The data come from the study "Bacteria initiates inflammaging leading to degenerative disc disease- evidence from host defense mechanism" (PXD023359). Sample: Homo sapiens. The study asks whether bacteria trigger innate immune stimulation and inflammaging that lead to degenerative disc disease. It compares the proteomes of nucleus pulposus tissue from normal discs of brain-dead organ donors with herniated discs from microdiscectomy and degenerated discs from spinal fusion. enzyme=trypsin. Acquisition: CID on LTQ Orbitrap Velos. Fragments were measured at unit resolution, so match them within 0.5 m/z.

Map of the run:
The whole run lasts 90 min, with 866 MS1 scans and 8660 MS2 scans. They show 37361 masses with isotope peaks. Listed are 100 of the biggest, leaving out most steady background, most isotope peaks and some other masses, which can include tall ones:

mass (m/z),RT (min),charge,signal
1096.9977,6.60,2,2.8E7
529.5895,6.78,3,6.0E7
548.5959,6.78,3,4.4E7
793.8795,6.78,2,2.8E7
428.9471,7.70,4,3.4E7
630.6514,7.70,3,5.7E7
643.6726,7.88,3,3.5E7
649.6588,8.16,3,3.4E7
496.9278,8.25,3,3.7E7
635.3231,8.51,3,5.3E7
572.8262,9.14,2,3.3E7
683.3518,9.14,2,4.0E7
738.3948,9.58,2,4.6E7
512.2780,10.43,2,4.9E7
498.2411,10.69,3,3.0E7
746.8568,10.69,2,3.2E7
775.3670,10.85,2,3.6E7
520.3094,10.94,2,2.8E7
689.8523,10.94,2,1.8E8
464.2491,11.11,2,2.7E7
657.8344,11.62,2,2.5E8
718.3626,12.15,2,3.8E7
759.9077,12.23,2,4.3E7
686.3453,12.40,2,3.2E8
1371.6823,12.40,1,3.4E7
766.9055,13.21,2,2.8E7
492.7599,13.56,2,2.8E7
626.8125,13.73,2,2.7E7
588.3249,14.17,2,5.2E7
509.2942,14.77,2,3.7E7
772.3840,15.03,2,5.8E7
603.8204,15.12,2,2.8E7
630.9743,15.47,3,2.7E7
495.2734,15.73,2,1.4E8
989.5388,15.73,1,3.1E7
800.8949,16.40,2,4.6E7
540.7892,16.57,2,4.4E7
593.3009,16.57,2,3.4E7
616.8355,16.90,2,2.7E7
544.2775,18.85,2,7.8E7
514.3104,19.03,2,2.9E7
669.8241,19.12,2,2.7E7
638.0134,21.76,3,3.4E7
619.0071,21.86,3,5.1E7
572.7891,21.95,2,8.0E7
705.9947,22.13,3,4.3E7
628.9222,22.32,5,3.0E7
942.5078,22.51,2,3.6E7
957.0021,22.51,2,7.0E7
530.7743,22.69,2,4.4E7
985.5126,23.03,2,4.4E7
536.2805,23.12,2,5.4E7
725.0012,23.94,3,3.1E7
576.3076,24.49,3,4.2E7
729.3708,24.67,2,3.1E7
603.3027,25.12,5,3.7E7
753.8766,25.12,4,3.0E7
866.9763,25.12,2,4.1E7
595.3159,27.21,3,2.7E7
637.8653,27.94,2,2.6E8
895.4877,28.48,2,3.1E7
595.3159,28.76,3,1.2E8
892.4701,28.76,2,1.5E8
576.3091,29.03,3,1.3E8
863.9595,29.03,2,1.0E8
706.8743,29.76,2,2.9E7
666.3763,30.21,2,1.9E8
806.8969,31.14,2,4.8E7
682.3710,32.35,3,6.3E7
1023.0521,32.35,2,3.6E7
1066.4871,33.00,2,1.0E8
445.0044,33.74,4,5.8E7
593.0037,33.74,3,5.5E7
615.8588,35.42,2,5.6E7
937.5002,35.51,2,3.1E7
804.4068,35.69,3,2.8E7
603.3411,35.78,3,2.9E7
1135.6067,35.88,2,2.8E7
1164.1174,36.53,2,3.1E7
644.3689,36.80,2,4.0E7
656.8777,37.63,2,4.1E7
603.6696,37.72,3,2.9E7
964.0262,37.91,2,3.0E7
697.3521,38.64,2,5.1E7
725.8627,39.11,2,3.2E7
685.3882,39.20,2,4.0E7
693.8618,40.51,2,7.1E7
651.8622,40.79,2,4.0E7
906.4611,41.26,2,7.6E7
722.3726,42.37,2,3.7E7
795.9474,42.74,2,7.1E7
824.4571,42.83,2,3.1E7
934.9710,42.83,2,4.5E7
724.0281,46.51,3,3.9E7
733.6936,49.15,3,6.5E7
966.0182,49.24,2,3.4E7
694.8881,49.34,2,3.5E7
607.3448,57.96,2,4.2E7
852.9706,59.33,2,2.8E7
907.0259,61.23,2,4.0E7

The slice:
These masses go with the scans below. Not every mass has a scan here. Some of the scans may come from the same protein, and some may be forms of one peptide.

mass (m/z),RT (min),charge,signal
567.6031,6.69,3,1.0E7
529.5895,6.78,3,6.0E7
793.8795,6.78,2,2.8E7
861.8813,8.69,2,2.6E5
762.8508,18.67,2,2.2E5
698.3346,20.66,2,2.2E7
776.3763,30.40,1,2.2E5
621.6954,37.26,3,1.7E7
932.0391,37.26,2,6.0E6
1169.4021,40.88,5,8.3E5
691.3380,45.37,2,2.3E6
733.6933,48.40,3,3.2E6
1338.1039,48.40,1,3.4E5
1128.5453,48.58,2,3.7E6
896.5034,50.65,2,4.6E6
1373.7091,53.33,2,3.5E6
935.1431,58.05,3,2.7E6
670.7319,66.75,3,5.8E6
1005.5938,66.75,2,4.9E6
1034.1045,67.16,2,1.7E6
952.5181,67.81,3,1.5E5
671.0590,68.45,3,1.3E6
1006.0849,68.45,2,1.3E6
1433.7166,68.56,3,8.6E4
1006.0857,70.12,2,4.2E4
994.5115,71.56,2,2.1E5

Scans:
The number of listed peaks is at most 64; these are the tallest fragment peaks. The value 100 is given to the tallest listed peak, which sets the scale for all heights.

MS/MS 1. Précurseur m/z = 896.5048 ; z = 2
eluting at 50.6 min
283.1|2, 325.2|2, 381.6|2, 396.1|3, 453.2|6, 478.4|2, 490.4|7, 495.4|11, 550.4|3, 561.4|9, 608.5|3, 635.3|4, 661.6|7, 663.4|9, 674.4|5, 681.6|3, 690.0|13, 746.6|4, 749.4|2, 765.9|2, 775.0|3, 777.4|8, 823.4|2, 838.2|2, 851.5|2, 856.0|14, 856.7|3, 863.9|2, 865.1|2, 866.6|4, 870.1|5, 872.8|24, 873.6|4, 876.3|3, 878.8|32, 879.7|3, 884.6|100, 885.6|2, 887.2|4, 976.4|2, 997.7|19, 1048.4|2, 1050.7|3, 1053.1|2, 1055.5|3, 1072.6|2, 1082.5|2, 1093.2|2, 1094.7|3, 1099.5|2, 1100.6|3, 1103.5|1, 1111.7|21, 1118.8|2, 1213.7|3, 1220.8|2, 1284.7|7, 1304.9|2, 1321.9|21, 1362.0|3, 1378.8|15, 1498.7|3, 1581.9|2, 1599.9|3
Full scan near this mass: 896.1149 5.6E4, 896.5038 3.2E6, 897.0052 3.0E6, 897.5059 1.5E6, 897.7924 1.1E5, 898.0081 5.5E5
Candidate: [Carbamidomethyl]-EGGLGPLNIPLLADVTR
ID confidence: 0.40
Lower-ranked matches: E[Carbamidomethyl]GGLGPLNIPLLADVTR (0.15); none of these (0.45)
The peaks do not settle the modification site.
Source protein: Peroxiredoxin-2 (PRDX2, P32119), if the peptide is right
Peak identities, assuming the first: 884.6 = y8, 1321.9 = y12, 1111.7 = y10, 997.7 = y9, 1378.8 = y13, 690.0 = y13^2, 561.4 = y5, 663.4 = b7-H2O, 777.4 = b8-H2O, 1284.7 = b13-H2O, 661.6 = y12^2, 490.4 = y4, 453.2 = b5-H2O, 674.4 = y6, 746.6 = y14^2, 866.6 = y8-H2O, 396.1 = b4-H2O, 775.0 = y15^2, 1213.7 = b12-H2O, 1599.9 = b16-H2O, 1094.7 = y10-NH3, 550.4 = b6-H2O, 1100.6 = b11-H2O, 1304.9 = y12-NH3, 885.6 = y8 iso1

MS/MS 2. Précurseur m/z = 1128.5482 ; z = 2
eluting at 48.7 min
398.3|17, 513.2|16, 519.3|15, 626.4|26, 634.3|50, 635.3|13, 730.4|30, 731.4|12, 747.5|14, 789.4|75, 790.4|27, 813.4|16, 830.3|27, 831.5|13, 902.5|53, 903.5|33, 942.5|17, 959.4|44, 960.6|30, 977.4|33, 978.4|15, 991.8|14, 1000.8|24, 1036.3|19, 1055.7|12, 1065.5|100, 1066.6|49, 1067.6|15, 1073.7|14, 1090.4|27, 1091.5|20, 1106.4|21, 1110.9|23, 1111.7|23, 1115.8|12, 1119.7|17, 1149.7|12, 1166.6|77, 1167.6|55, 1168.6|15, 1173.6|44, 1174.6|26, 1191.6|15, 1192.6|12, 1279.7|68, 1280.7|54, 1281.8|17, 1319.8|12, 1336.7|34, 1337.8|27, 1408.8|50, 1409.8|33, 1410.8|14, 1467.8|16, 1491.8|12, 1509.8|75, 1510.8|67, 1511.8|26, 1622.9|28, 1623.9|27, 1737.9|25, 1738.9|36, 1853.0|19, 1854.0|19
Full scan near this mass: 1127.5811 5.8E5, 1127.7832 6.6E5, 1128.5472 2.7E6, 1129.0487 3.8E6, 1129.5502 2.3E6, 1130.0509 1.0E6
Candidate: [Carbamidomethyl]-AGAFDDLTELTYLYLDHNK
ID confidence: 0.35
Lower-ranked matches: none of these (0.65)
Source protein: Chondroadherin (CHAD, O15335), if the peptide is right
Peak identities: 1065.5 = y8, 1166.6 = y9, 789.4 = y6, 1509.8 = y12, 1279.7 = y10, 1510.8 = y12 iso1, 1167.6 = y9 iso1, 1280.7 = y10 iso1, 902.5 = y7, 1408.8 = y11, 634.3 = b6, 1066.6 = y8 iso1, 959.4 = b9-H2O, 1173.6 = b11-H2O, 1336.7 = b12-H2O, 1409.8 = y11 iso1, 903.5 = y7 iso1, 977.4 = b9, 960.6 = b9-H2O iso1, 1622.9 = y13, 830.3 = b8-H2O, 1337.8 = b12-H2O iso1, 1090.4 = b10, 790.4 = y6 iso1, 1623.9 = y13 iso1, 626.4 = y5, 1174.6 = b11-H2O iso1, 1737.9 = y14, 1000.8 = y16^2, 1091.5 = b10 iso1, 1036.3 = y17^2, 1853.0 = y15, 1854.0 = y15 iso1, 1119.7 = prec-H2O^2, 398.3 = y3, 513.2 = y4, 1467.8 = b13, 519.3 = b5, 1191.6 = b11, 978.4 = b9 iso1, 831.5 = b8-H2O iso1, 635.3 = b6 iso1, 1149.7 = y9-NH3, 1055.7 = b18^2 or y18-H2O^2, 1491.8 = y12-H2O, 1192.6 = b11 iso1

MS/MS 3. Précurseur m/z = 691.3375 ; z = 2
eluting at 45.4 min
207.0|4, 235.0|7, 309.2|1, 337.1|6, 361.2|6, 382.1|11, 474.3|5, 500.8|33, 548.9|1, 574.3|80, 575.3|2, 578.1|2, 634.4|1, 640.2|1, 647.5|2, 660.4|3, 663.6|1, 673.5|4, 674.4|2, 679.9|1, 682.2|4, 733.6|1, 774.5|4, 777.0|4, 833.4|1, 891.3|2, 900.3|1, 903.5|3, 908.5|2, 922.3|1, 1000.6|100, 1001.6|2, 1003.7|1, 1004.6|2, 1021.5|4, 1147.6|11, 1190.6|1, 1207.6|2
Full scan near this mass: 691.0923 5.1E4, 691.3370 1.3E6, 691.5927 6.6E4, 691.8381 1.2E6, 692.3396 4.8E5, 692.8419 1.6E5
Candidate: SFFPENWLWR
ID confidence: 0.99
Source protein: Complement C4-B (C4B, P0C0L5) (or a close relative)
Peak identities: 1000.6 = y7, 574.3 = y8^2, 500.8 = y7^2, 382.1 = b3, 1147.6 = y8, 235.0 = b2, 361.2 = y2, 474.3 = y3, 207.0 = a2, 774.5 = y5, 1021.5 = b8, 903.5 = y6, 660.4 = y4, 1004.6 = b8-NH3, 891.3 = b7-NH3, 1207.6 = b9, 908.5 = b7, 1001.6 = y7 iso1

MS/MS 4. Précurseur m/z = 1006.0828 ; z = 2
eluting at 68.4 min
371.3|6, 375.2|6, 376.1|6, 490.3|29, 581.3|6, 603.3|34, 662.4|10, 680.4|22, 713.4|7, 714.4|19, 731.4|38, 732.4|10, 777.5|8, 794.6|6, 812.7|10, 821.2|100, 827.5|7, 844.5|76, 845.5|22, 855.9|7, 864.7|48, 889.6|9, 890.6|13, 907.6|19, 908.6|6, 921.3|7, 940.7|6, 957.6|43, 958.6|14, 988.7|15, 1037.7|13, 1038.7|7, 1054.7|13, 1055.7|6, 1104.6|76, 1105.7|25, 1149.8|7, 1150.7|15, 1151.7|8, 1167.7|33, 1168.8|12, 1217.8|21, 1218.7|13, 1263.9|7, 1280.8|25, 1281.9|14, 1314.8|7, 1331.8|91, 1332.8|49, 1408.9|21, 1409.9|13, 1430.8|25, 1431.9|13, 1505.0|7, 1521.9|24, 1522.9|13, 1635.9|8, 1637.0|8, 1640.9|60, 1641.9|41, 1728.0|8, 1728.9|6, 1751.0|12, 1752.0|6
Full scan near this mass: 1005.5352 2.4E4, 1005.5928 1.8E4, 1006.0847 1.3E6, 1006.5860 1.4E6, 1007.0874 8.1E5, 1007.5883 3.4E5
Candidate: GLLSPLVNLFILQLNN[Deamidated]NK
ID confidence: 0.45
Lower-ranked matches: GLLSPLVNLFILQLN[Deamidated]NNK (0.40); GLLSPLVNLFILQLNNN[Deamidated]K (0.10)
The peaks do not settle the modification site.
Source protein: Chondroadherin (CHAD, O15335)
Peak identities, assuming the first: 821.2 = y14^2, 1331.8 = y11, 844.5 = y7, 1104.6 = y9, 1640.9 = y14, 1332.8 = y11 iso1, 864.7 = y15^2, 957.6 = y8, 1641.9 = y14 iso1, 731.4 = y6, 603.3 = y5, 1167.7 = b11, 490.3 = y4, 1430.8 = y12, 1105.7 = y9 iso1, 1280.8 = b12, 1521.9 = b14, 680.4 = b7, 845.5 = y7 iso1, 1408.9 = b13, 1217.8 = y10, 907.6 = b9, 714.4 = y6-NH3, 1150.7 = b11-NH3, 958.6 = y8 iso1, 1281.9 = b12 iso1, 1431.9 = y12 iso1, 1409.9 = b13 iso1, 1054.7 = b10, 1218.7 = y10 iso1, 890.6 = b9-NH3, 1522.9 = b14 iso1, 1037.7 = b10-NH3, 1168.8 = b11 iso1, 1751.0 = b16, 662.4 = b7-H2O, 732.4 = y6 iso1, 889.6 = b9-H2O, 1637.0 = b15 iso1, 1635.9 = b15, 1151.7 = b11-NH3 iso1, 1728.0 = y15, 777.5 = b8-NH3, 1314.8 = y11-NH3, 827.5 = y7-NH3, 713.4 = y6-H2O, 921.3 = y16^2, 1149.8 = b11-H2O, 1263.9 = b12-NH3, 1505.0 = b14-NH3, 1038.7 = b10-NH3 iso1, 1055.7 = b10 iso1, 1728.9 = y15 iso1, 581.3 = b6, 794.6 = b8, 1752.0 = b16 iso1, 908.6 = b9 iso1, 371.3 = b4, 376.1 = y3

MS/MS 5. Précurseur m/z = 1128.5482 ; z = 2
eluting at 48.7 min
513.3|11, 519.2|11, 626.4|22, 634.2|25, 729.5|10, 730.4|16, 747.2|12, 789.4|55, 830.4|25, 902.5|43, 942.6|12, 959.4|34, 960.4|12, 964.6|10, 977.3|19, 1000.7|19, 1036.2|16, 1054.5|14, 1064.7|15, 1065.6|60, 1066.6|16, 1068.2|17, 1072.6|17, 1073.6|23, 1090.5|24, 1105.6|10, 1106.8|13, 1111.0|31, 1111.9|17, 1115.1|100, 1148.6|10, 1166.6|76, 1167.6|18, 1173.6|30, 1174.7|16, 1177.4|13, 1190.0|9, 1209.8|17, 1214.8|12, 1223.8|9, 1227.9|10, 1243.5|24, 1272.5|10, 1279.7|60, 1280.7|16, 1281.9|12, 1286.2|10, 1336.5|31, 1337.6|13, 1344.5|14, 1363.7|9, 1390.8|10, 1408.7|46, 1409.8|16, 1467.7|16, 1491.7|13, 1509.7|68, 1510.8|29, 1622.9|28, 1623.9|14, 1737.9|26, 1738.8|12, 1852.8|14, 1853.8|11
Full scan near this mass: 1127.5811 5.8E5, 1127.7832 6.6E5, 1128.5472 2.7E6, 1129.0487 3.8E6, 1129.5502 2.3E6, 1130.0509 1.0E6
Candidate: [Carbamidomethyl]-AGAFDDLTELTYLYLDHNK
ID confidence: 0.40
Lower-ranked matches: none of these (0.60)
Source protein: Chondroadherin (CHAD, O15335), if the peptide is right
Peak identities: 1166.6 = y9, 1509.7 = y12, 1065.6 = y8, 1279.7 = y10, 789.4 = y6, 1408.7 = y11, 902.5 = y7, 959.4 = b9-H2O, 1336.5 = b12-H2O, 1173.6 = b11-H2O, 1510.8 = y12 iso1, 1622.9 = y13, 1737.9 = y14, 634.2 = b6, 830.4 = b8-H2O, 1090.5 = b10, 626.4 = y5, 1000.7 = y16^2, 977.3 = b9, 1167.6 = y9 iso1, 1036.2 = y17^2, 1409.8 = y11 iso1, 1467.7 = b13, 1280.7 = y10 iso1, 1174.7 = b11-H2O iso1, 1066.6 = y8 iso1, 1064.7 = y18^2, 1623.9 = y13 iso1, 1852.8 = y15, 1337.6 = b12-H2O iso1, 960.4 = b9-H2O iso1, 747.2 = b7, 1738.8 = y14 iso1, 513.3 = y4, 1853.8 = y15 iso1, 519.2 = b5, 1148.6 = y9-H2O

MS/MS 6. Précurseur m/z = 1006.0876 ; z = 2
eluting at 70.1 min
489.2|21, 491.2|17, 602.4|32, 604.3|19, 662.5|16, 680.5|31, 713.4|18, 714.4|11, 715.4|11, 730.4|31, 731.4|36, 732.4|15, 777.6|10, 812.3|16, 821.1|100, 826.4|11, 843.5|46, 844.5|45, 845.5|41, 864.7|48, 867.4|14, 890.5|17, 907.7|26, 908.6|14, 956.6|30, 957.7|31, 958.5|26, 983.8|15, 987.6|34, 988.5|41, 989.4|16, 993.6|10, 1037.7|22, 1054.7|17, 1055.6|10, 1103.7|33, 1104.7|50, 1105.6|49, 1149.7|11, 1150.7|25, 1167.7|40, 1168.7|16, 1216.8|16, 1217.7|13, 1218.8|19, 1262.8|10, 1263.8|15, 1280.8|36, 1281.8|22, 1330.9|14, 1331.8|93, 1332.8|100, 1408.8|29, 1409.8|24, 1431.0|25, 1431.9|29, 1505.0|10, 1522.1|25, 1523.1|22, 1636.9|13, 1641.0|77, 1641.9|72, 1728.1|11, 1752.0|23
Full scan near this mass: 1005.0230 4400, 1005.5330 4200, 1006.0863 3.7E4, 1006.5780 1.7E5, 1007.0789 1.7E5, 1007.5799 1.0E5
Candidate: GLLSPLVNLFILQ[Deamidated]LNNNK
ID confidence: 0.90
Source protein: Chondroadherin (CHAD, O15335)
Peak identities: 821.1 = y14^2, 1331.8 = y11, 1641.0 = y14, 1641.9 = y14 iso1, 1104.7 = y9, 864.7 = y15^2, 844.5 = y7, 1167.7 = b11, 731.4 = y6, 1280.8 = b12, 602.4 = y5, 680.5 = b7, 957.7 = y8, 907.7 = b9, 1150.7 = b11-NH3, 1431.0 = y12, 1281.8 = b12 iso1, 1037.7 = b10-NH3, 489.2 = y4, 713.4 = y6-H2O, 1054.7 = b10, 890.5 = b9-NH3, 662.5 = b7-H2O, 1168.7 = b11 iso1, 732.4 = y6 iso1, 1263.8 = b12-NH3, 908.6 = b9 iso1, 1636.9 = b15, 1217.7 = y10, 1728.1 = y15, 1149.7 = b11-H2O, 826.4 = y7-H2O, 1262.8 = b12-H2O, 777.6 = b8-NH3, 1505.0 = b14-H2O, 1055.6 = b10 iso1

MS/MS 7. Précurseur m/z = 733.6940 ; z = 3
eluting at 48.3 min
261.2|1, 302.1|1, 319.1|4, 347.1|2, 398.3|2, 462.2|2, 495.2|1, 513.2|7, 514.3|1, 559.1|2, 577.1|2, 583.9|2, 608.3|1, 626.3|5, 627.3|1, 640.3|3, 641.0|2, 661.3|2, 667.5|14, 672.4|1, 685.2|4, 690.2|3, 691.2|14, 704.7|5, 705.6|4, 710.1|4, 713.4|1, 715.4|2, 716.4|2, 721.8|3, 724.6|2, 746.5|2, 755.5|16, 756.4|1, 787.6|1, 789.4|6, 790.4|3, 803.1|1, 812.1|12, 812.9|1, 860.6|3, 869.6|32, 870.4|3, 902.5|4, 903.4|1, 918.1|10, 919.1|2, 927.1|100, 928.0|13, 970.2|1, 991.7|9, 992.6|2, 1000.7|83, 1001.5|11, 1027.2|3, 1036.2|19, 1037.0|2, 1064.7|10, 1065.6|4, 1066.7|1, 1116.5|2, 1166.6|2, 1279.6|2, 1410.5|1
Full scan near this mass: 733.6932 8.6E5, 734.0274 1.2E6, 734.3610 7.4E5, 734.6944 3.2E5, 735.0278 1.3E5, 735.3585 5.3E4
Candidate: AGAFDDLTELTYLYLDHNK
ID confidence: 0.99
Source protein: Chondroadherin (CHAD, O15335)
Peak identities: 927.1 = y15^2, 1000.7 = y16^2, 869.6 = y14^2, 1036.2 = y17^2, 755.5 = y12^2, 691.2 = y17^3, 667.5 = y16^3, 812.1 = y13^2, 1064.7 = y18^2, 918.1 = y15-H2O^2, 991.7 = y16-H2O^2, 513.2 = y4, 789.4 = y6, 626.3 = y5, 902.5 = y7, 710.1 = y18^3, 690.2 = b7, 790.4 = y6 iso1, 462.2 = b5, 1166.6 = y9, 398.3 = y3, 746.5 = y12-H2O^2, 514.3 = y4 iso1, 627.3 = y5 iso1, 903.4 = y7 iso1

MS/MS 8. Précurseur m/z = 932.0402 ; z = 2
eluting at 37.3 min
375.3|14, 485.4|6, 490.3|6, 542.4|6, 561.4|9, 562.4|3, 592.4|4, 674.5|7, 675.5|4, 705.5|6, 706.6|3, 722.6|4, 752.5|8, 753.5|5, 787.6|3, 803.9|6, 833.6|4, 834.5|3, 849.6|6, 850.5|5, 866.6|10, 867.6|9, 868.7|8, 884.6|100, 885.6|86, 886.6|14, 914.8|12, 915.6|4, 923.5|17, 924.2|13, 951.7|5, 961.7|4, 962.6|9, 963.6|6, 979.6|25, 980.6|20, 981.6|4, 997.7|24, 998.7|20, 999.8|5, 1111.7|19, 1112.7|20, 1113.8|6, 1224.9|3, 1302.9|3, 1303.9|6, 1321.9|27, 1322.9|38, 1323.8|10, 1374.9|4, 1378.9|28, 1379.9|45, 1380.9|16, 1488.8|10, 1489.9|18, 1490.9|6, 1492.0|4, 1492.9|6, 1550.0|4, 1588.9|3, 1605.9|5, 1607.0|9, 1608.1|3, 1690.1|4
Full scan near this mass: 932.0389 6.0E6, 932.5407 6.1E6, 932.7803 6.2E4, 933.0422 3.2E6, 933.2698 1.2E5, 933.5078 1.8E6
Candidate: KEGGLGPLNIPLLADVTR
ID confidence: 0.99
Source protein: Peroxiredoxin-2 (PRDX2, P32119)
Peak identities: 884.6 = y8, 1378.9 = y13, 1321.9 = y12, 979.6 = b10, 997.7 = y9, 1111.7 = y10, 375.3 = y3, 866.6 = b9, 1488.8 = b15, 561.4 = y5, 962.6 = b10-NH3, 752.5 = b8, 674.5 = y6, 485.4 = b5, 849.6 = b9-NH3, 963.6 = b10-NH3 iso1, 1303.9 = y12-H2O, 490.3 = y4, 542.4 = b6, 951.7 = a10, 1605.9 = y16, 675.5 = y6 iso1, 961.7 = b10-H2O, 1588.9 = y16-NH3, 562.4 = y5 iso1, 787.6 = y7, 1224.9 = y11, 1302.9 = b13

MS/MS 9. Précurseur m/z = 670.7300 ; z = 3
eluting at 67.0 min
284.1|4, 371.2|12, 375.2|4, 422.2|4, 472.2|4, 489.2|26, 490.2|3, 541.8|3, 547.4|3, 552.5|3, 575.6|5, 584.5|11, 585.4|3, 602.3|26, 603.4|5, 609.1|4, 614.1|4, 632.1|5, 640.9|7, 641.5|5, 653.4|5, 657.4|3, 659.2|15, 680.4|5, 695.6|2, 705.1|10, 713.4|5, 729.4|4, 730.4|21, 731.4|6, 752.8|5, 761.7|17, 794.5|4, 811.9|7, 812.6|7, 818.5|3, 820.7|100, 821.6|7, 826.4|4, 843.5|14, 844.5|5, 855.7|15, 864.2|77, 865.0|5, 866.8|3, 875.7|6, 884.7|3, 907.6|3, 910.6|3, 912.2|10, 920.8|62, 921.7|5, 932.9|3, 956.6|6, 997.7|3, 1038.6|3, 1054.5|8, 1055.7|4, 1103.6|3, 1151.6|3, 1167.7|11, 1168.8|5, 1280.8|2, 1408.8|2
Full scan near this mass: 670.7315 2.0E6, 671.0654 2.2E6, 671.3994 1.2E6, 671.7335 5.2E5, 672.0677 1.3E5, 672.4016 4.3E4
Relative to scan 6, the neutral mass is about 0.99 Da lighter. Shared peaks include that scan's b9, b10, b11, b12, y4, y5, y14^2 and y15^2.
Candidate: GLLSPLVNLFILQLNNNK
ID confidence: 0.99
Source protein: Chondroadherin (CHAD, O15335)
Peak identities: 820.7 = y14^2, 864.2 = y15^2, 920.8 = y16^2, 489.2 = y4, 602.3 = y5, 730.4 = y6, 761.7 = b14^2, 843.5 = y7, 371.2 = b4, 1167.7 = b11, 584.5 = b11^2, 705.1 = b13^2, 1054.5 = b10, 956.6 = y8, 731.4 = y6 iso1, 875.7 = b16^2, 1168.8 = b11 iso1, 680.4 = b7, 713.4 = y6-NH3, 844.5 = y7 iso1, 603.4 = y5 iso1, 826.4 = y7-NH3, 422.2 = y7^2, 375.2 = y3, 472.2 = y4-NH3, 794.5 = b8, 1055.7 = b10 iso1, 609.1 = y10^2, 907.6 = b9, 490.2 = y4 iso1, 552.5 = y9^2, 1103.6 = y9, 818.5 = b15^2, 1280.8 = b12, 1408.8 = b13

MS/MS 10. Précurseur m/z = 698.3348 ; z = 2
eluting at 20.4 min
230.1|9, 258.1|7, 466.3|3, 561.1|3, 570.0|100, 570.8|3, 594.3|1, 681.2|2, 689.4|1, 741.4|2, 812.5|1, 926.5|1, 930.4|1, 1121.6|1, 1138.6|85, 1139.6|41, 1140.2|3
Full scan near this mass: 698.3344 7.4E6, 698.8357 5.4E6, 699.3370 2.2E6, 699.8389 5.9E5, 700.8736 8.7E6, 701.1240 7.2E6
Candidate: [Carbamidomethyl]-SIPDNAFQSFGR
ID confidence: 0.60
Lower-ranked matches: none of these (0.40)
Source protein: Chondroadherin (CHAD, O15335), if the peptide is right
Peak identities: 570.0 = y10^2, 1138.6 = y10, 1139.6 = y10 iso1, 230.1 = a2, 258.1 = b2, 466.3 = y4, 741.4 = y6, 926.5 = y8, 594.3 = y5, 930.4 = b8

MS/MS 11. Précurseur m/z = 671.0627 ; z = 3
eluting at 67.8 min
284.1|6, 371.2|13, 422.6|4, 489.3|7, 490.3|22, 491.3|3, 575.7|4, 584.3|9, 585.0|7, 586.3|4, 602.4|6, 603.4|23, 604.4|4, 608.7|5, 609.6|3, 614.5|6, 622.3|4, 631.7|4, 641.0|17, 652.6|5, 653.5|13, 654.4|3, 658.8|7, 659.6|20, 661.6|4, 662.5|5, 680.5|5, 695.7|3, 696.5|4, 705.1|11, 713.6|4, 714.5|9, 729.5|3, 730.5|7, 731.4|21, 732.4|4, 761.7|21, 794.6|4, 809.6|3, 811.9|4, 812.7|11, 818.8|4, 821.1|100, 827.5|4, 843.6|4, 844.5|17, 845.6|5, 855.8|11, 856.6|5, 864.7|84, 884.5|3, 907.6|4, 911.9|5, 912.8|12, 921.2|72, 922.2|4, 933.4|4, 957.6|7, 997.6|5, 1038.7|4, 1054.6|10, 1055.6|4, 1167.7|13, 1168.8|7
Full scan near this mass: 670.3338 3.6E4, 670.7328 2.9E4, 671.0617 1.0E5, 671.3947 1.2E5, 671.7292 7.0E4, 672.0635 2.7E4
Candidate: GLLSPLVNLFILQLNNN[Deamidated]K
ID confidence: 0.35
Lower-ranked matches: GLLSPLVNLFILQLN[Deamidated]NNK (0.30); GLLSPLVNLFILQLNN[Deamidated]NK (0.30)
The peaks do not settle the modification site.
Source protein: Chondroadherin (CHAD, O15335)
Peak identities, assuming the first: 821.1 = y14^2, 864.7 = y15^2, 921.2 = y16^2, 603.4 = y5, 490.3 = y4, 731.4 = y6, 761.7 = b14^2, 641.0 = b12^2, 844.5 = y7, 1167.7 = b11, 371.2 = b4, 705.1 = b13^2, 812.7 = y14-NH3^2, 1054.6 = b10, 584.3 = b11^2, 714.5 = y6-NH3, 1168.8 = b11 iso1, 957.6 = y8, 680.5 = b7, 845.6 = y7 iso1, 662.5 = b7-H2O, 907.6 = b9, 732.4 = y6 iso1, 1055.6 = b10 iso1, 794.6 = b8, 604.4 = y5 iso1, 586.3 = y5-NH3, 491.3 = y4 iso1, 809.6 = b15-H2O^2

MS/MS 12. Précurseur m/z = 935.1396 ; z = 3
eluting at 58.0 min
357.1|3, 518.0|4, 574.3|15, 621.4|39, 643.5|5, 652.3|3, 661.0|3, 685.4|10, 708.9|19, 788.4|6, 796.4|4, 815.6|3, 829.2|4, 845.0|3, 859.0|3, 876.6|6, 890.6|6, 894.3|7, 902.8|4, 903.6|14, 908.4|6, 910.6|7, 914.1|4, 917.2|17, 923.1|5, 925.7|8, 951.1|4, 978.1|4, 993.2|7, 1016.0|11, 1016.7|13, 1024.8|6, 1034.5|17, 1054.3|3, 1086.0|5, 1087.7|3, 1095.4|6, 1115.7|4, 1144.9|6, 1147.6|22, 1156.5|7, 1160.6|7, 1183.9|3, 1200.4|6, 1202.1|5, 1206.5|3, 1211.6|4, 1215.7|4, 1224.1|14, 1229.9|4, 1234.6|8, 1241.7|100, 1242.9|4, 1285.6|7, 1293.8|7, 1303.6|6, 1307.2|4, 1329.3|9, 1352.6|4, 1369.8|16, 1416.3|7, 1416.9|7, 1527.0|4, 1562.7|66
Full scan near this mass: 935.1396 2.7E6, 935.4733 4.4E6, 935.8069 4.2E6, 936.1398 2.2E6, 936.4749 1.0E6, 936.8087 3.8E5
Candidate: [Carbamidomethyl]-WLYLSENALSSLQPGALDDVENLAK
ID confidence: 0.70
Lower-ranked matches: none of these (0.30)
Source protein: Chondroadherin (CHAD, O15335), if the peptide is right
Peak identities: 1241.7 = y12, 1562.7 = b13, 621.4 = y12^2, 1147.6 = b9, 708.9 = b12-H2O^2, 1034.5 = b8, 1369.8 = y13, 574.3 = y5, 1224.1 = y23^2, 903.6 = y8, 1016.7 = y9, 685.4 = y13^2, 1329.3 = b24^2, 1234.6 = b10, 1303.6 = b11-H2O, 788.4 = y7, 1086.0 = y21^2, 829.2 = y16^2, 1115.7 = b20^2, 978.1 = y19^2, 951.1 = b17^2, 859.0 = b15^2, 1087.7 = y10, 357.1 = b2

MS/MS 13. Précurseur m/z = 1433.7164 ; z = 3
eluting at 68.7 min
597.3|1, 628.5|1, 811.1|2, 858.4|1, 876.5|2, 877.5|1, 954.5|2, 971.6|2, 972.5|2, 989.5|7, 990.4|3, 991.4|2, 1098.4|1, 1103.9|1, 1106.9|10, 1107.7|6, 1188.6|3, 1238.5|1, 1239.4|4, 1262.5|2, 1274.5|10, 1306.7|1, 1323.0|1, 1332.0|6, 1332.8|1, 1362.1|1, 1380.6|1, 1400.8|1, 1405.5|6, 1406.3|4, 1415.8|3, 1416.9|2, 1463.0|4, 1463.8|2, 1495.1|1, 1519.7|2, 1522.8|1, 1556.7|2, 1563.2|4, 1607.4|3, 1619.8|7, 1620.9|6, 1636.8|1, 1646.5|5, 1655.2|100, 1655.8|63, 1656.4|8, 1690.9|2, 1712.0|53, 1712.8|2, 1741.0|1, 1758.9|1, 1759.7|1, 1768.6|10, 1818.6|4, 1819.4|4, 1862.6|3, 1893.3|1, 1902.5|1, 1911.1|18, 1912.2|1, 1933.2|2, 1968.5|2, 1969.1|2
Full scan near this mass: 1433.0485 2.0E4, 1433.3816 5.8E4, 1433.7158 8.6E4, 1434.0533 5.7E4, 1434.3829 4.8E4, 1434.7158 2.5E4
Candidate: GQAGLQRALEILQEEDLIDEDDIPVRSFFPEN[Deamidated]WLWR
ID confidence: 0.40
Lower-ranked matches: GQAGLQRALEILQEEDLIDEDDIPVRSFFPENWLWR selected as M+1 (0.10); none of these (0.50)
A deamidated peptide is hard to tell from a heavier isotope of the unmodified one.
Source protein: Complement C4-B (C4B, P0C0L5) (or a close relative), if the peptide is right
Peak identities, assuming the first: 1274.5 = y20^2 or b23-H2O^2, 989.5 = b18^2, 876.5 = b16^2

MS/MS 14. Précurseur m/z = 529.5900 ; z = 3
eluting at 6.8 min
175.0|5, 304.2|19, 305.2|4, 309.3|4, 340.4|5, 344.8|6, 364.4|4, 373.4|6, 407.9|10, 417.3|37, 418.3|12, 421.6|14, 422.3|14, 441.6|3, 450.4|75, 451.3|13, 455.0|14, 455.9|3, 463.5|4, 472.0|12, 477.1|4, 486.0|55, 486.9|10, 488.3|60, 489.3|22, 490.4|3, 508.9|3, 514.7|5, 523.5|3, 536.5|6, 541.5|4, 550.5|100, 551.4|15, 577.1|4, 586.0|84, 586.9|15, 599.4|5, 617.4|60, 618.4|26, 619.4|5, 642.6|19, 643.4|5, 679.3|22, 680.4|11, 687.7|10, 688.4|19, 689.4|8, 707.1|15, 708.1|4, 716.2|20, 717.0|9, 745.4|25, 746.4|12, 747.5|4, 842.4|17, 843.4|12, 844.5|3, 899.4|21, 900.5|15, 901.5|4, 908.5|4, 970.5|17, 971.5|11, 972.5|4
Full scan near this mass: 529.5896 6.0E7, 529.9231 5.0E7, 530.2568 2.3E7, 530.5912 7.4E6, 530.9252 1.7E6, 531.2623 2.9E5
Candidate: [Acetyl]-ENMAEEELLPLEK
ID confidence: 0.95
Source protein: tRNA (guanine(27)-N(2))-dimethyltransferase (TRMT1L, Q7Z2T5)
Peak identities: 550.5 = y9^2, 586.0 = y10^2, 488.3 = b4, 617.4 = b5, 486.0 = y8^2, 417.3 = b3, 618.4 = b5 iso1, 489.3 = b4 iso1, 642.6 = y11-H2O^2, 970.5 = b8-H2O, 421.6 = y7^2, 418.3 = b3 iso1, 971.5 = b8-H2O iso1, 541.5 = y9-H2O^2

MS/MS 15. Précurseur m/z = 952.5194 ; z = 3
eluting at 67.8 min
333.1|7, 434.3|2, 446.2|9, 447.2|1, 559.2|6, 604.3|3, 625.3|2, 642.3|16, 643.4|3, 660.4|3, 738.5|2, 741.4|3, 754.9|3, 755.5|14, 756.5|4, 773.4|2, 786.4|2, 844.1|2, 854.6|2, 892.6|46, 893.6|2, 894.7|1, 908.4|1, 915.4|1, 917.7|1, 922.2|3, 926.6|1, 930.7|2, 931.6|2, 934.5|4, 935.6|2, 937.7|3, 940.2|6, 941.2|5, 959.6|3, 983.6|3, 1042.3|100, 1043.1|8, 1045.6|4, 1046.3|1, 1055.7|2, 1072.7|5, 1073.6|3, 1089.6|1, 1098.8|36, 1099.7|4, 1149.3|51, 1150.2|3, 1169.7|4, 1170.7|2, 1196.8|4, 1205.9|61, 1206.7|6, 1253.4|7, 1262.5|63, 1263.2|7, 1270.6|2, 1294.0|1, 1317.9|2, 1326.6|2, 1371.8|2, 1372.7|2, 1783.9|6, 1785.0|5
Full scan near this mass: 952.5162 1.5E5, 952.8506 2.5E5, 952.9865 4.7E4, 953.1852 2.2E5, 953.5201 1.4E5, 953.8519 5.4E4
Candidate: [Carbamidomethyl]-FQILTLWLPDSLTTWEIHGLSLSK
ID confidence: 0.85
Lower-ranked matches: none of these (0.15)
Source protein: Complement C4-B (C4B, P0C0L5) (or a close relative)
Peak identities: 1042.3 = y18^2, 1262.5 = y22^2, 1205.9 = y21^2, 1149.3 = y20^2, 892.6 = y16^2, 1098.8 = y19^2, 642.3 = b5-H2O, 755.5 = b6-H2O, 446.2 = b3, 333.1 = b2, 1783.9 = y16, 940.2 = y17-H2O^2, 559.2 = b4, 1785.0 = y16 iso1, 1072.7 = b8, 1196.8 = y21-H2O^2, 959.6 = b7, 660.4 = b5, 604.3 = y6, 741.4 = y7, 983.6 = y9, 1073.6 = b8 iso1, 854.6 = y8, 1270.6 = y11, 447.2 = b3 iso1

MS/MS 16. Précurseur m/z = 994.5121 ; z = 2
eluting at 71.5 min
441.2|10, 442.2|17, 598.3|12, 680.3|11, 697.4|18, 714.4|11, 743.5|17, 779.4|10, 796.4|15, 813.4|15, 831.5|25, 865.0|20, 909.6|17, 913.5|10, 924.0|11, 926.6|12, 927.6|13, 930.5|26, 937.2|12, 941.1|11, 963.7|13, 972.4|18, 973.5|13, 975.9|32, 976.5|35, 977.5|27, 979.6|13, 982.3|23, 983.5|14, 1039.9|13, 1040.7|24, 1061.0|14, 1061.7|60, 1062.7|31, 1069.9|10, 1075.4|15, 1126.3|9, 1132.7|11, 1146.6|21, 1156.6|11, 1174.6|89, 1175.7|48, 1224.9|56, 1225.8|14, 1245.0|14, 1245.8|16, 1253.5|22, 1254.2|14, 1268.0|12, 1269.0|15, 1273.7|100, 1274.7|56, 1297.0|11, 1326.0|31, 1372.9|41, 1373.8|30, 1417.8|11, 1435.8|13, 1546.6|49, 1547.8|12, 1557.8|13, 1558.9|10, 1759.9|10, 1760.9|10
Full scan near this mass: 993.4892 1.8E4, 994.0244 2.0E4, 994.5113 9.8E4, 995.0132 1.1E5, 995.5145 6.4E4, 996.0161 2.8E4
Candidate: NLDSNAVVIMVNYIFFK selected as M+1
ID confidence: 0.80
Lower-ranked matches: N[Deamidated]LDSNAVVIMVNYIFFK (0.05); none of these (0.15)
Source protein: Plasma serine protease inhibitor (SERPINA5, P05154)
Peak identities, assuming the first: 1273.7 = y10, 1174.6 = y9, 1061.7 = y8, 1274.7 = y10 iso1, 1175.7 = y9 iso1, 1372.9 = y11, 1062.7 = y8 iso1, 1373.8 = y11 iso1, 930.5 = y7, 831.5 = y6, 697.4 = b7-NH3, 909.6 = b9-NH3, 796.4 = b8-NH3, 813.4 = b8, 1557.8 = y13, 937.2 = y16^2, 926.6 = b9, 598.3 = b6-NH3, 714.4 = b7, 1156.6 = b11, 1759.9 = y15, 441.2 = y3, 779.4 = y13^2, 1760.9 = y15 iso1, 913.5 = y7-NH3, 1558.9 = y13 iso1

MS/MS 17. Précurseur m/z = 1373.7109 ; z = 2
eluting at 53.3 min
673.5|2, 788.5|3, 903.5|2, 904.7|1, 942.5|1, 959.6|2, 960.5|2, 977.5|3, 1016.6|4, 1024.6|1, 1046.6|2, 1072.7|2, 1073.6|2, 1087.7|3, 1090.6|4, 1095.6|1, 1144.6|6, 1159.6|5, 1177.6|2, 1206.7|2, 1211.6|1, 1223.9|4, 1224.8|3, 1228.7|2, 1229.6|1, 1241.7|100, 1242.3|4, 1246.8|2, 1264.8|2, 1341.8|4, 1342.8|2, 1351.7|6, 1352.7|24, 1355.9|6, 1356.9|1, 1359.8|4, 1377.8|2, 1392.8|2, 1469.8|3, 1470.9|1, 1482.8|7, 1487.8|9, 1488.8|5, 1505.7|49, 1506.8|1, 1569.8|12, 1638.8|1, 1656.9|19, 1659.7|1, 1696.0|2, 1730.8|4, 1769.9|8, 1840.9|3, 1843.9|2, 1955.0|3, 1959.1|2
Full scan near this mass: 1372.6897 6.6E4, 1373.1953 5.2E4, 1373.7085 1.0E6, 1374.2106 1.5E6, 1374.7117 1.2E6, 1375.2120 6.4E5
Candidate: WLYLSENALSSLQPGALDDVENLAK
ID confidence: 0.99
Source protein: Chondroadherin (CHAD, O15335)
Peak identities: 1241.7 = y12, 1505.7 = b13, 1352.7 = y13-NH3, 1656.9 = y16, 1569.8 = y15, 1487.8 = b13-H2O, 1769.9 = y17, 1482.8 = y14, 1144.6 = y11, 1351.7 = y13-H2O, 1159.6 = b10-H2O, 1090.6 = b9, 1730.8 = b16, 1359.8 = b12-H2O, 1016.6 = y9, 1955.0 = y19, 1087.7 = y10, 977.5 = b8, 788.5 = y7, 1840.9 = y18, 903.5 = y8, 1377.8 = b12, 1073.6 = b9-NH3, 673.5 = y6, 1072.7 = b9-H2O, 1843.9 = b17, 1177.6 = b10, 1638.8 = y16-H2O, 904.7 = y8 iso1, 1506.8 = b13 iso1

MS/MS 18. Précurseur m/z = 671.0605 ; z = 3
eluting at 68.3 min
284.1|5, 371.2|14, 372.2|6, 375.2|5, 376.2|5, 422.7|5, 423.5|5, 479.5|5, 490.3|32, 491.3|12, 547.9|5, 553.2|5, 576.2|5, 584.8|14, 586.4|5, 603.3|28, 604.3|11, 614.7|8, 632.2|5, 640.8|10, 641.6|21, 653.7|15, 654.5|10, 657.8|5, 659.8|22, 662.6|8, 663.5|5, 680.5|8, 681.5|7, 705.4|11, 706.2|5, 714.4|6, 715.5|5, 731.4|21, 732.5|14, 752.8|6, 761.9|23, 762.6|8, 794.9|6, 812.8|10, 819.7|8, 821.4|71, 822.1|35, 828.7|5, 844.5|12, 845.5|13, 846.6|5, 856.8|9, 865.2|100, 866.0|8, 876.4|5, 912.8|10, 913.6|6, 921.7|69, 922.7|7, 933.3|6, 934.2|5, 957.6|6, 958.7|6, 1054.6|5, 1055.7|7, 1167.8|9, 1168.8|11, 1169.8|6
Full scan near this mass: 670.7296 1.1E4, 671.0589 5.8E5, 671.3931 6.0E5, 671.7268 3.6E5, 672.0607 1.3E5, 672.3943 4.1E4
Candidate: GLLSPLVNLFILQLN[Deamidated]NNK
ID confidence: 0.40
Lower-ranked matches: GLLSPLVNLFILQLNN[Deamidated]NK (0.35); GLLSPLVNLFILQLNNN[Deamidated]K (0.25)
The peaks do not settle the modification site.
Source protein: Chondroadherin (CHAD, O15335)
Peak identities, assuming the first: 821.4 = y14^2, 490.3 = y4, 603.3 = y5, 761.9 = b14^2, 731.4 = y6, 584.8 = b11^2, 371.2 = b4, 844.5 = y7, 491.3 = y4 iso1, 604.3 = y5 iso1, 705.4 = b13^2, 640.8 = b12^2, 1167.8 = b11, 680.5 = b7, 957.6 = y8, 933.3 = b17^2, 714.4 = y6-NH3, 422.7 = y7^2, 1054.6 = b10, 375.2 = y3, 284.1 = b3, 479.5 = y8^2

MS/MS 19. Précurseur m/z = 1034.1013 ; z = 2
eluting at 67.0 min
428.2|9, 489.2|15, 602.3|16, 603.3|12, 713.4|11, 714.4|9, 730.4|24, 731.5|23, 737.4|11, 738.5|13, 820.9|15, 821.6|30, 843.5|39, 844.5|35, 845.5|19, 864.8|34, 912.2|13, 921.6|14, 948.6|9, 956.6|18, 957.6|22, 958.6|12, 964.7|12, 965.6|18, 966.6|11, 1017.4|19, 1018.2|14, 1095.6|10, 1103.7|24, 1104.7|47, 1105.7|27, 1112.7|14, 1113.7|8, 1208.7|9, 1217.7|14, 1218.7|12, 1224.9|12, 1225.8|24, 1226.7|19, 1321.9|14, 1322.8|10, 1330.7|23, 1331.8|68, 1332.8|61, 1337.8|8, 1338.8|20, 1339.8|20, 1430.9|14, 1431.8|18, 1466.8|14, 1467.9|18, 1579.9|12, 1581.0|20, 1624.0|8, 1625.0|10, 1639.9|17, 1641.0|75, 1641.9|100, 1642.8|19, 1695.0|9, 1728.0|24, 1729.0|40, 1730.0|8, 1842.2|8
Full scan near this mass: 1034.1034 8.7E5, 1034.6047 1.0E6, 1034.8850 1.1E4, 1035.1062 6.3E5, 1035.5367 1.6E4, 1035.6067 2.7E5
Candidate: [Carbamidomethyl]-GLLSPLVNLFILQLNNNK
ID confidence: 0.35
Lower-ranked matches: none of these (0.65)
Source protein: Chondroadherin (CHAD, O15335), if the peptide is right
Peak identities: 843.5 = y7, 730.4 = y6, 1103.7 = y9, 1330.7 = y11, 956.6 = y8, 1639.9 = y14, 602.3 = y5, 489.2 = y4, 1224.9 = b11, 964.7 = b9, 713.4 = y6-NH3, 737.4 = b7, 428.2 = b4, 1337.8 = b12

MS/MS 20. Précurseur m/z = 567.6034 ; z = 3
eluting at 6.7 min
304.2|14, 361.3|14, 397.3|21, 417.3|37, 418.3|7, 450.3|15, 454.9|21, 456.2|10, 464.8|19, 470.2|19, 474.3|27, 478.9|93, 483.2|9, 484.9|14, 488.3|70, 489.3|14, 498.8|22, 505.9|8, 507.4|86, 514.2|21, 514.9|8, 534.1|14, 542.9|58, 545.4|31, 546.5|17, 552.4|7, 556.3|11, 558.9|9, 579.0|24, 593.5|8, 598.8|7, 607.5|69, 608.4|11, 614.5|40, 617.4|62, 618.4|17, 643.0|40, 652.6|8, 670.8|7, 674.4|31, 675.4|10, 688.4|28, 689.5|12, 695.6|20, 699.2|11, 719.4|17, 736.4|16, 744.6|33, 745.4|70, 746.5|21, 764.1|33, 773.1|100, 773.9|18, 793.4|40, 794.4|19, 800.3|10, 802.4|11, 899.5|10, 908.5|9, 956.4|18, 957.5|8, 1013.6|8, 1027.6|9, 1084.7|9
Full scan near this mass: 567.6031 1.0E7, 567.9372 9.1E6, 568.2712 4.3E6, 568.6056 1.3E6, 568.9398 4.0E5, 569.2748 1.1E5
Candidate: no confident match

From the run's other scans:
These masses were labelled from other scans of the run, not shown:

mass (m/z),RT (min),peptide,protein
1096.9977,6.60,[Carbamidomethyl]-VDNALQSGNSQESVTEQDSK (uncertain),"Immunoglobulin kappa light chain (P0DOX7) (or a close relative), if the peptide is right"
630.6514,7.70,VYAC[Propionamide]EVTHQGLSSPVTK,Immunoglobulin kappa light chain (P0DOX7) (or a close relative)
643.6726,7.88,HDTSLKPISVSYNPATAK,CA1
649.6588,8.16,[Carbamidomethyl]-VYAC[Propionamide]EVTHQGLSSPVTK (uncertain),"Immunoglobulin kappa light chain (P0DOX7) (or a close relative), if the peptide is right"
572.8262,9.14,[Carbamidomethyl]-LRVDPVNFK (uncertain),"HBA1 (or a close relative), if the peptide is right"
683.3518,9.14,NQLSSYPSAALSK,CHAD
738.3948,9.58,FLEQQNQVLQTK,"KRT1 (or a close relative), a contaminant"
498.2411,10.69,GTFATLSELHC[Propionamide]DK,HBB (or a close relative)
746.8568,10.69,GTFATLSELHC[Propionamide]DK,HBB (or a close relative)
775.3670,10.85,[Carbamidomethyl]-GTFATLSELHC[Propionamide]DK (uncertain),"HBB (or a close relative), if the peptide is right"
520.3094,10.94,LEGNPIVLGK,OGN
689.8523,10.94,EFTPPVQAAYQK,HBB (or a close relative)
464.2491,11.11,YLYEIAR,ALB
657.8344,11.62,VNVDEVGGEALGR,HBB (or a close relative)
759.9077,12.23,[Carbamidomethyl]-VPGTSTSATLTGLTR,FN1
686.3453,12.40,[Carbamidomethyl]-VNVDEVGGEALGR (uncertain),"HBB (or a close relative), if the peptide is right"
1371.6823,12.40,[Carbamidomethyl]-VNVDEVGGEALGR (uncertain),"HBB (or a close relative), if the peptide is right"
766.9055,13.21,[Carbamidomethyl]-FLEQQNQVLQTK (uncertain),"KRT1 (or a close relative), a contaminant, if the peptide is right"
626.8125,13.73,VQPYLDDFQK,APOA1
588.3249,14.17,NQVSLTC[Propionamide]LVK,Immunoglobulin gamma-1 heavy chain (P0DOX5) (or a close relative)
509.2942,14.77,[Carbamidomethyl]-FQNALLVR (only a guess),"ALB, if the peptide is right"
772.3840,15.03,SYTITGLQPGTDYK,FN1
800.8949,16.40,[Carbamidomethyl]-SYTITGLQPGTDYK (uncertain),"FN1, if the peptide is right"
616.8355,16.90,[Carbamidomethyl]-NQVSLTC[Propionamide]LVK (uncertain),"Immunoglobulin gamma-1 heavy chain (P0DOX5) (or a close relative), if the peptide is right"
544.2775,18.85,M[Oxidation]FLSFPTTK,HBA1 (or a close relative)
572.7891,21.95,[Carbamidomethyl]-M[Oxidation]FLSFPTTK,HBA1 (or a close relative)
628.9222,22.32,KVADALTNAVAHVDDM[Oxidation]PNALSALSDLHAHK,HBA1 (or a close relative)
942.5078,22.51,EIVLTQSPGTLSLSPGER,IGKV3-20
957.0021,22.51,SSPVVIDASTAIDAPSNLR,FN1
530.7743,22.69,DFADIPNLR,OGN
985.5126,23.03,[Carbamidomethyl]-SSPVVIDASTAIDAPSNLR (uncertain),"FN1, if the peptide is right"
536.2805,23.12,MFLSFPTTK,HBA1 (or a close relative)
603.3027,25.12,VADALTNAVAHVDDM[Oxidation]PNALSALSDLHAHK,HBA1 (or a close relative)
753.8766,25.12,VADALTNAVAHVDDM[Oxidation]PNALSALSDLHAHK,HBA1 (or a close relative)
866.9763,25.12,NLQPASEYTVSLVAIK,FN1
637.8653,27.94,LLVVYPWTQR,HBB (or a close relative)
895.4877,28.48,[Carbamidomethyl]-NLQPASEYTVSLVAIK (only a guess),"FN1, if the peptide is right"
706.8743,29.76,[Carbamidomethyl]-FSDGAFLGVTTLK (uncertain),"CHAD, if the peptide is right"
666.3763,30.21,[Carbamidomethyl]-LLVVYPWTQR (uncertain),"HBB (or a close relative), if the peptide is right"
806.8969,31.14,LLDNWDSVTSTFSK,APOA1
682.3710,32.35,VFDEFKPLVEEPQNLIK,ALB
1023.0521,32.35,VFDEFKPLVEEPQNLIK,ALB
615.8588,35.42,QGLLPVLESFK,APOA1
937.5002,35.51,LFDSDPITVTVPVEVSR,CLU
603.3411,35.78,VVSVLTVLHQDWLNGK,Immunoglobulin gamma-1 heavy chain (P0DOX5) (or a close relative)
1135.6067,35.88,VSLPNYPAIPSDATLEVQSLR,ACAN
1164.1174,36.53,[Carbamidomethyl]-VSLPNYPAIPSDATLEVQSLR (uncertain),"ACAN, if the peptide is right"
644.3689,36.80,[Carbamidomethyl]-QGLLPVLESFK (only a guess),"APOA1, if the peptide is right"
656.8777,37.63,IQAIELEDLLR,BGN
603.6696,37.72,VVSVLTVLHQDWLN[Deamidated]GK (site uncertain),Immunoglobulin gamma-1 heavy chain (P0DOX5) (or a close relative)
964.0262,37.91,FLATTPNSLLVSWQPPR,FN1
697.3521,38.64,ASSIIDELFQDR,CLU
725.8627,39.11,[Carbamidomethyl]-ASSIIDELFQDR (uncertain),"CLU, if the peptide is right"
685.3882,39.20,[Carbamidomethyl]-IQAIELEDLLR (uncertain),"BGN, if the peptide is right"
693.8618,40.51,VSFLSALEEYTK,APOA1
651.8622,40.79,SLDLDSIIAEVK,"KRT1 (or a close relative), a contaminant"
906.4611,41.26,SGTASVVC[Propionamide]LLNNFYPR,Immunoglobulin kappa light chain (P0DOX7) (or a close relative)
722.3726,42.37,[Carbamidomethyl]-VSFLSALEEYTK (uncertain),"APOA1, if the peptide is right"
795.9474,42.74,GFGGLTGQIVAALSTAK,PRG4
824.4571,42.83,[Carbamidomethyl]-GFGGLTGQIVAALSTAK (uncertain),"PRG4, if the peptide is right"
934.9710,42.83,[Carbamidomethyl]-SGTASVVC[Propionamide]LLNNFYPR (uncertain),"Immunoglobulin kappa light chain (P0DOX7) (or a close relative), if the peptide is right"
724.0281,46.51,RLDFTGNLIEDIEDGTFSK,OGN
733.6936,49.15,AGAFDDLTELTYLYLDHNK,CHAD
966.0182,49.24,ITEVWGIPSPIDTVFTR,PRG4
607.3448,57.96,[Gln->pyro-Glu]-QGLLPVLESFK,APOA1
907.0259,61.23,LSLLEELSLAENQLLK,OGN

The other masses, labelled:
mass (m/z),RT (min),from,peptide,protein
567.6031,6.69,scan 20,unknown,-
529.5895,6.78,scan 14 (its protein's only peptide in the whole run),[Acetyl]-ENMAEEELLPLEK,TRMT1L (rests on one peptide)
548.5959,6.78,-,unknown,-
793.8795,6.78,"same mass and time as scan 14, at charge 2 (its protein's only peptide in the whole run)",[Acetyl]-ENMAEEELLPLEK,TRMT1L (rests on one peptide)
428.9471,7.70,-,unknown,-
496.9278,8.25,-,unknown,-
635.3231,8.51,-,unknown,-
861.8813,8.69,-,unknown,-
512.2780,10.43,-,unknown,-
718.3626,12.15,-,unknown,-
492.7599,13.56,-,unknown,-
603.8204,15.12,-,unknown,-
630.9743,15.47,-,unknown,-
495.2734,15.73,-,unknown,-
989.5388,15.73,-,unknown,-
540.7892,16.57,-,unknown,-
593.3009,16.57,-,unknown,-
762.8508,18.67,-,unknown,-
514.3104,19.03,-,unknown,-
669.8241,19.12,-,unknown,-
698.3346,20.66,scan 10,[Carbamidomethyl]-SIPDNAFQSFGR (uncertain),"CHAD, if the peptide is right"
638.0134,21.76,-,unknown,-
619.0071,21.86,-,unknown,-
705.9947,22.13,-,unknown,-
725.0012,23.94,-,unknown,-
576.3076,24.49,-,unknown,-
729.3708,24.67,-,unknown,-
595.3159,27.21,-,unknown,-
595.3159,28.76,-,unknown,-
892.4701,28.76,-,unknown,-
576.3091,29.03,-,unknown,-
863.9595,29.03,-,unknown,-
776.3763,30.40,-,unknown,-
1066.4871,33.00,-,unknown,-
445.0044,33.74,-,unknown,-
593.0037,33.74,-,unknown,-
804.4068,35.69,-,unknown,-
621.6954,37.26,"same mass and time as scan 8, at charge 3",KEGGLGPLNIPLLADVTR,PRDX2
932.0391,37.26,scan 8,KEGGLGPLNIPLLADVTR,PRDX2
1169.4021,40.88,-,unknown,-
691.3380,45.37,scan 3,SFFPENWLWR,C4B (or a close relative)
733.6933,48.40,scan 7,AGAFDDLTELTYLYLDHNK,CHAD
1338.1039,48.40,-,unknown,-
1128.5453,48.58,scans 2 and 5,[Carbamidomethyl]-AGAFDDLTELTYLYLDHNK (only a guess),"CHAD, if the peptide is right"
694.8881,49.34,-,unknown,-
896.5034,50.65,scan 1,[Carbamidomethyl]-EGGLGPLNIPLLADVTR (only a guess),"PRDX2, if the peptide is right"
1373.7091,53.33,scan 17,WLYLSENALSSLQPGALDDVENLAK,CHAD
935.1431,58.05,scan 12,[Carbamidomethyl]-WLYLSENALSSLQPGALDDVENLAK (uncertain),"CHAD, if the peptide is right"
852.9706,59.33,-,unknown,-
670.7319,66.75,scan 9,GLLSPLVNLFILQLNNNK,CHAD
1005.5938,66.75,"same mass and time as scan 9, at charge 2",GLLSPLVNLFILQLNNNK,CHAD
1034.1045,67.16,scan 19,[Carbamidomethyl]-GLLSPLVNLFILQLNNNK (only a guess),"CHAD, if the peptide is right"
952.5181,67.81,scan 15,[Carbamidomethyl]-FQILTLWLPDSLTTWEIHGLSLSK,C4B (or a close relative)
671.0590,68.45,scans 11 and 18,GLLSPLVNLFILQLN[Deamidated]NNK (site uncertain),CHAD
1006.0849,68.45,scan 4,GLLSPLVNLFILQLNN[Deamidated]NK (site uncertain),CHAD
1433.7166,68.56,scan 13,GQAGLQRALEILQEEDLIDEDDIPVRSFFPEN[Deamidated]WLWR (only a guess),"C4B (or a close relative), if the peptide is right"
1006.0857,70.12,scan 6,GLLSPLVNLFILQ[Deamidated]LNNNK,CHAD
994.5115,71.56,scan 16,NLDSNAVVIMVNYIFFK selected as M+1 (modification uncertain),SERPINA5

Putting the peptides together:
- Scans 3 and 15: 2 peptides of Complement C4-B (C4B, P0C0L5). These scans cover residues 776-785 and 792-815 of its 1744 residues. Each could also come from a close relative. Scan 13 may belong here too.
- Scans 4, 6, 7, 9, 11, 17 and 18: 3 peptides of Chondroadherin (CHAD, O15335). These scans cover residues 116-134, 141-158 and 175-199 of its 359 residues. Scans 2, 5, 10, 12 and 19 may belong here too.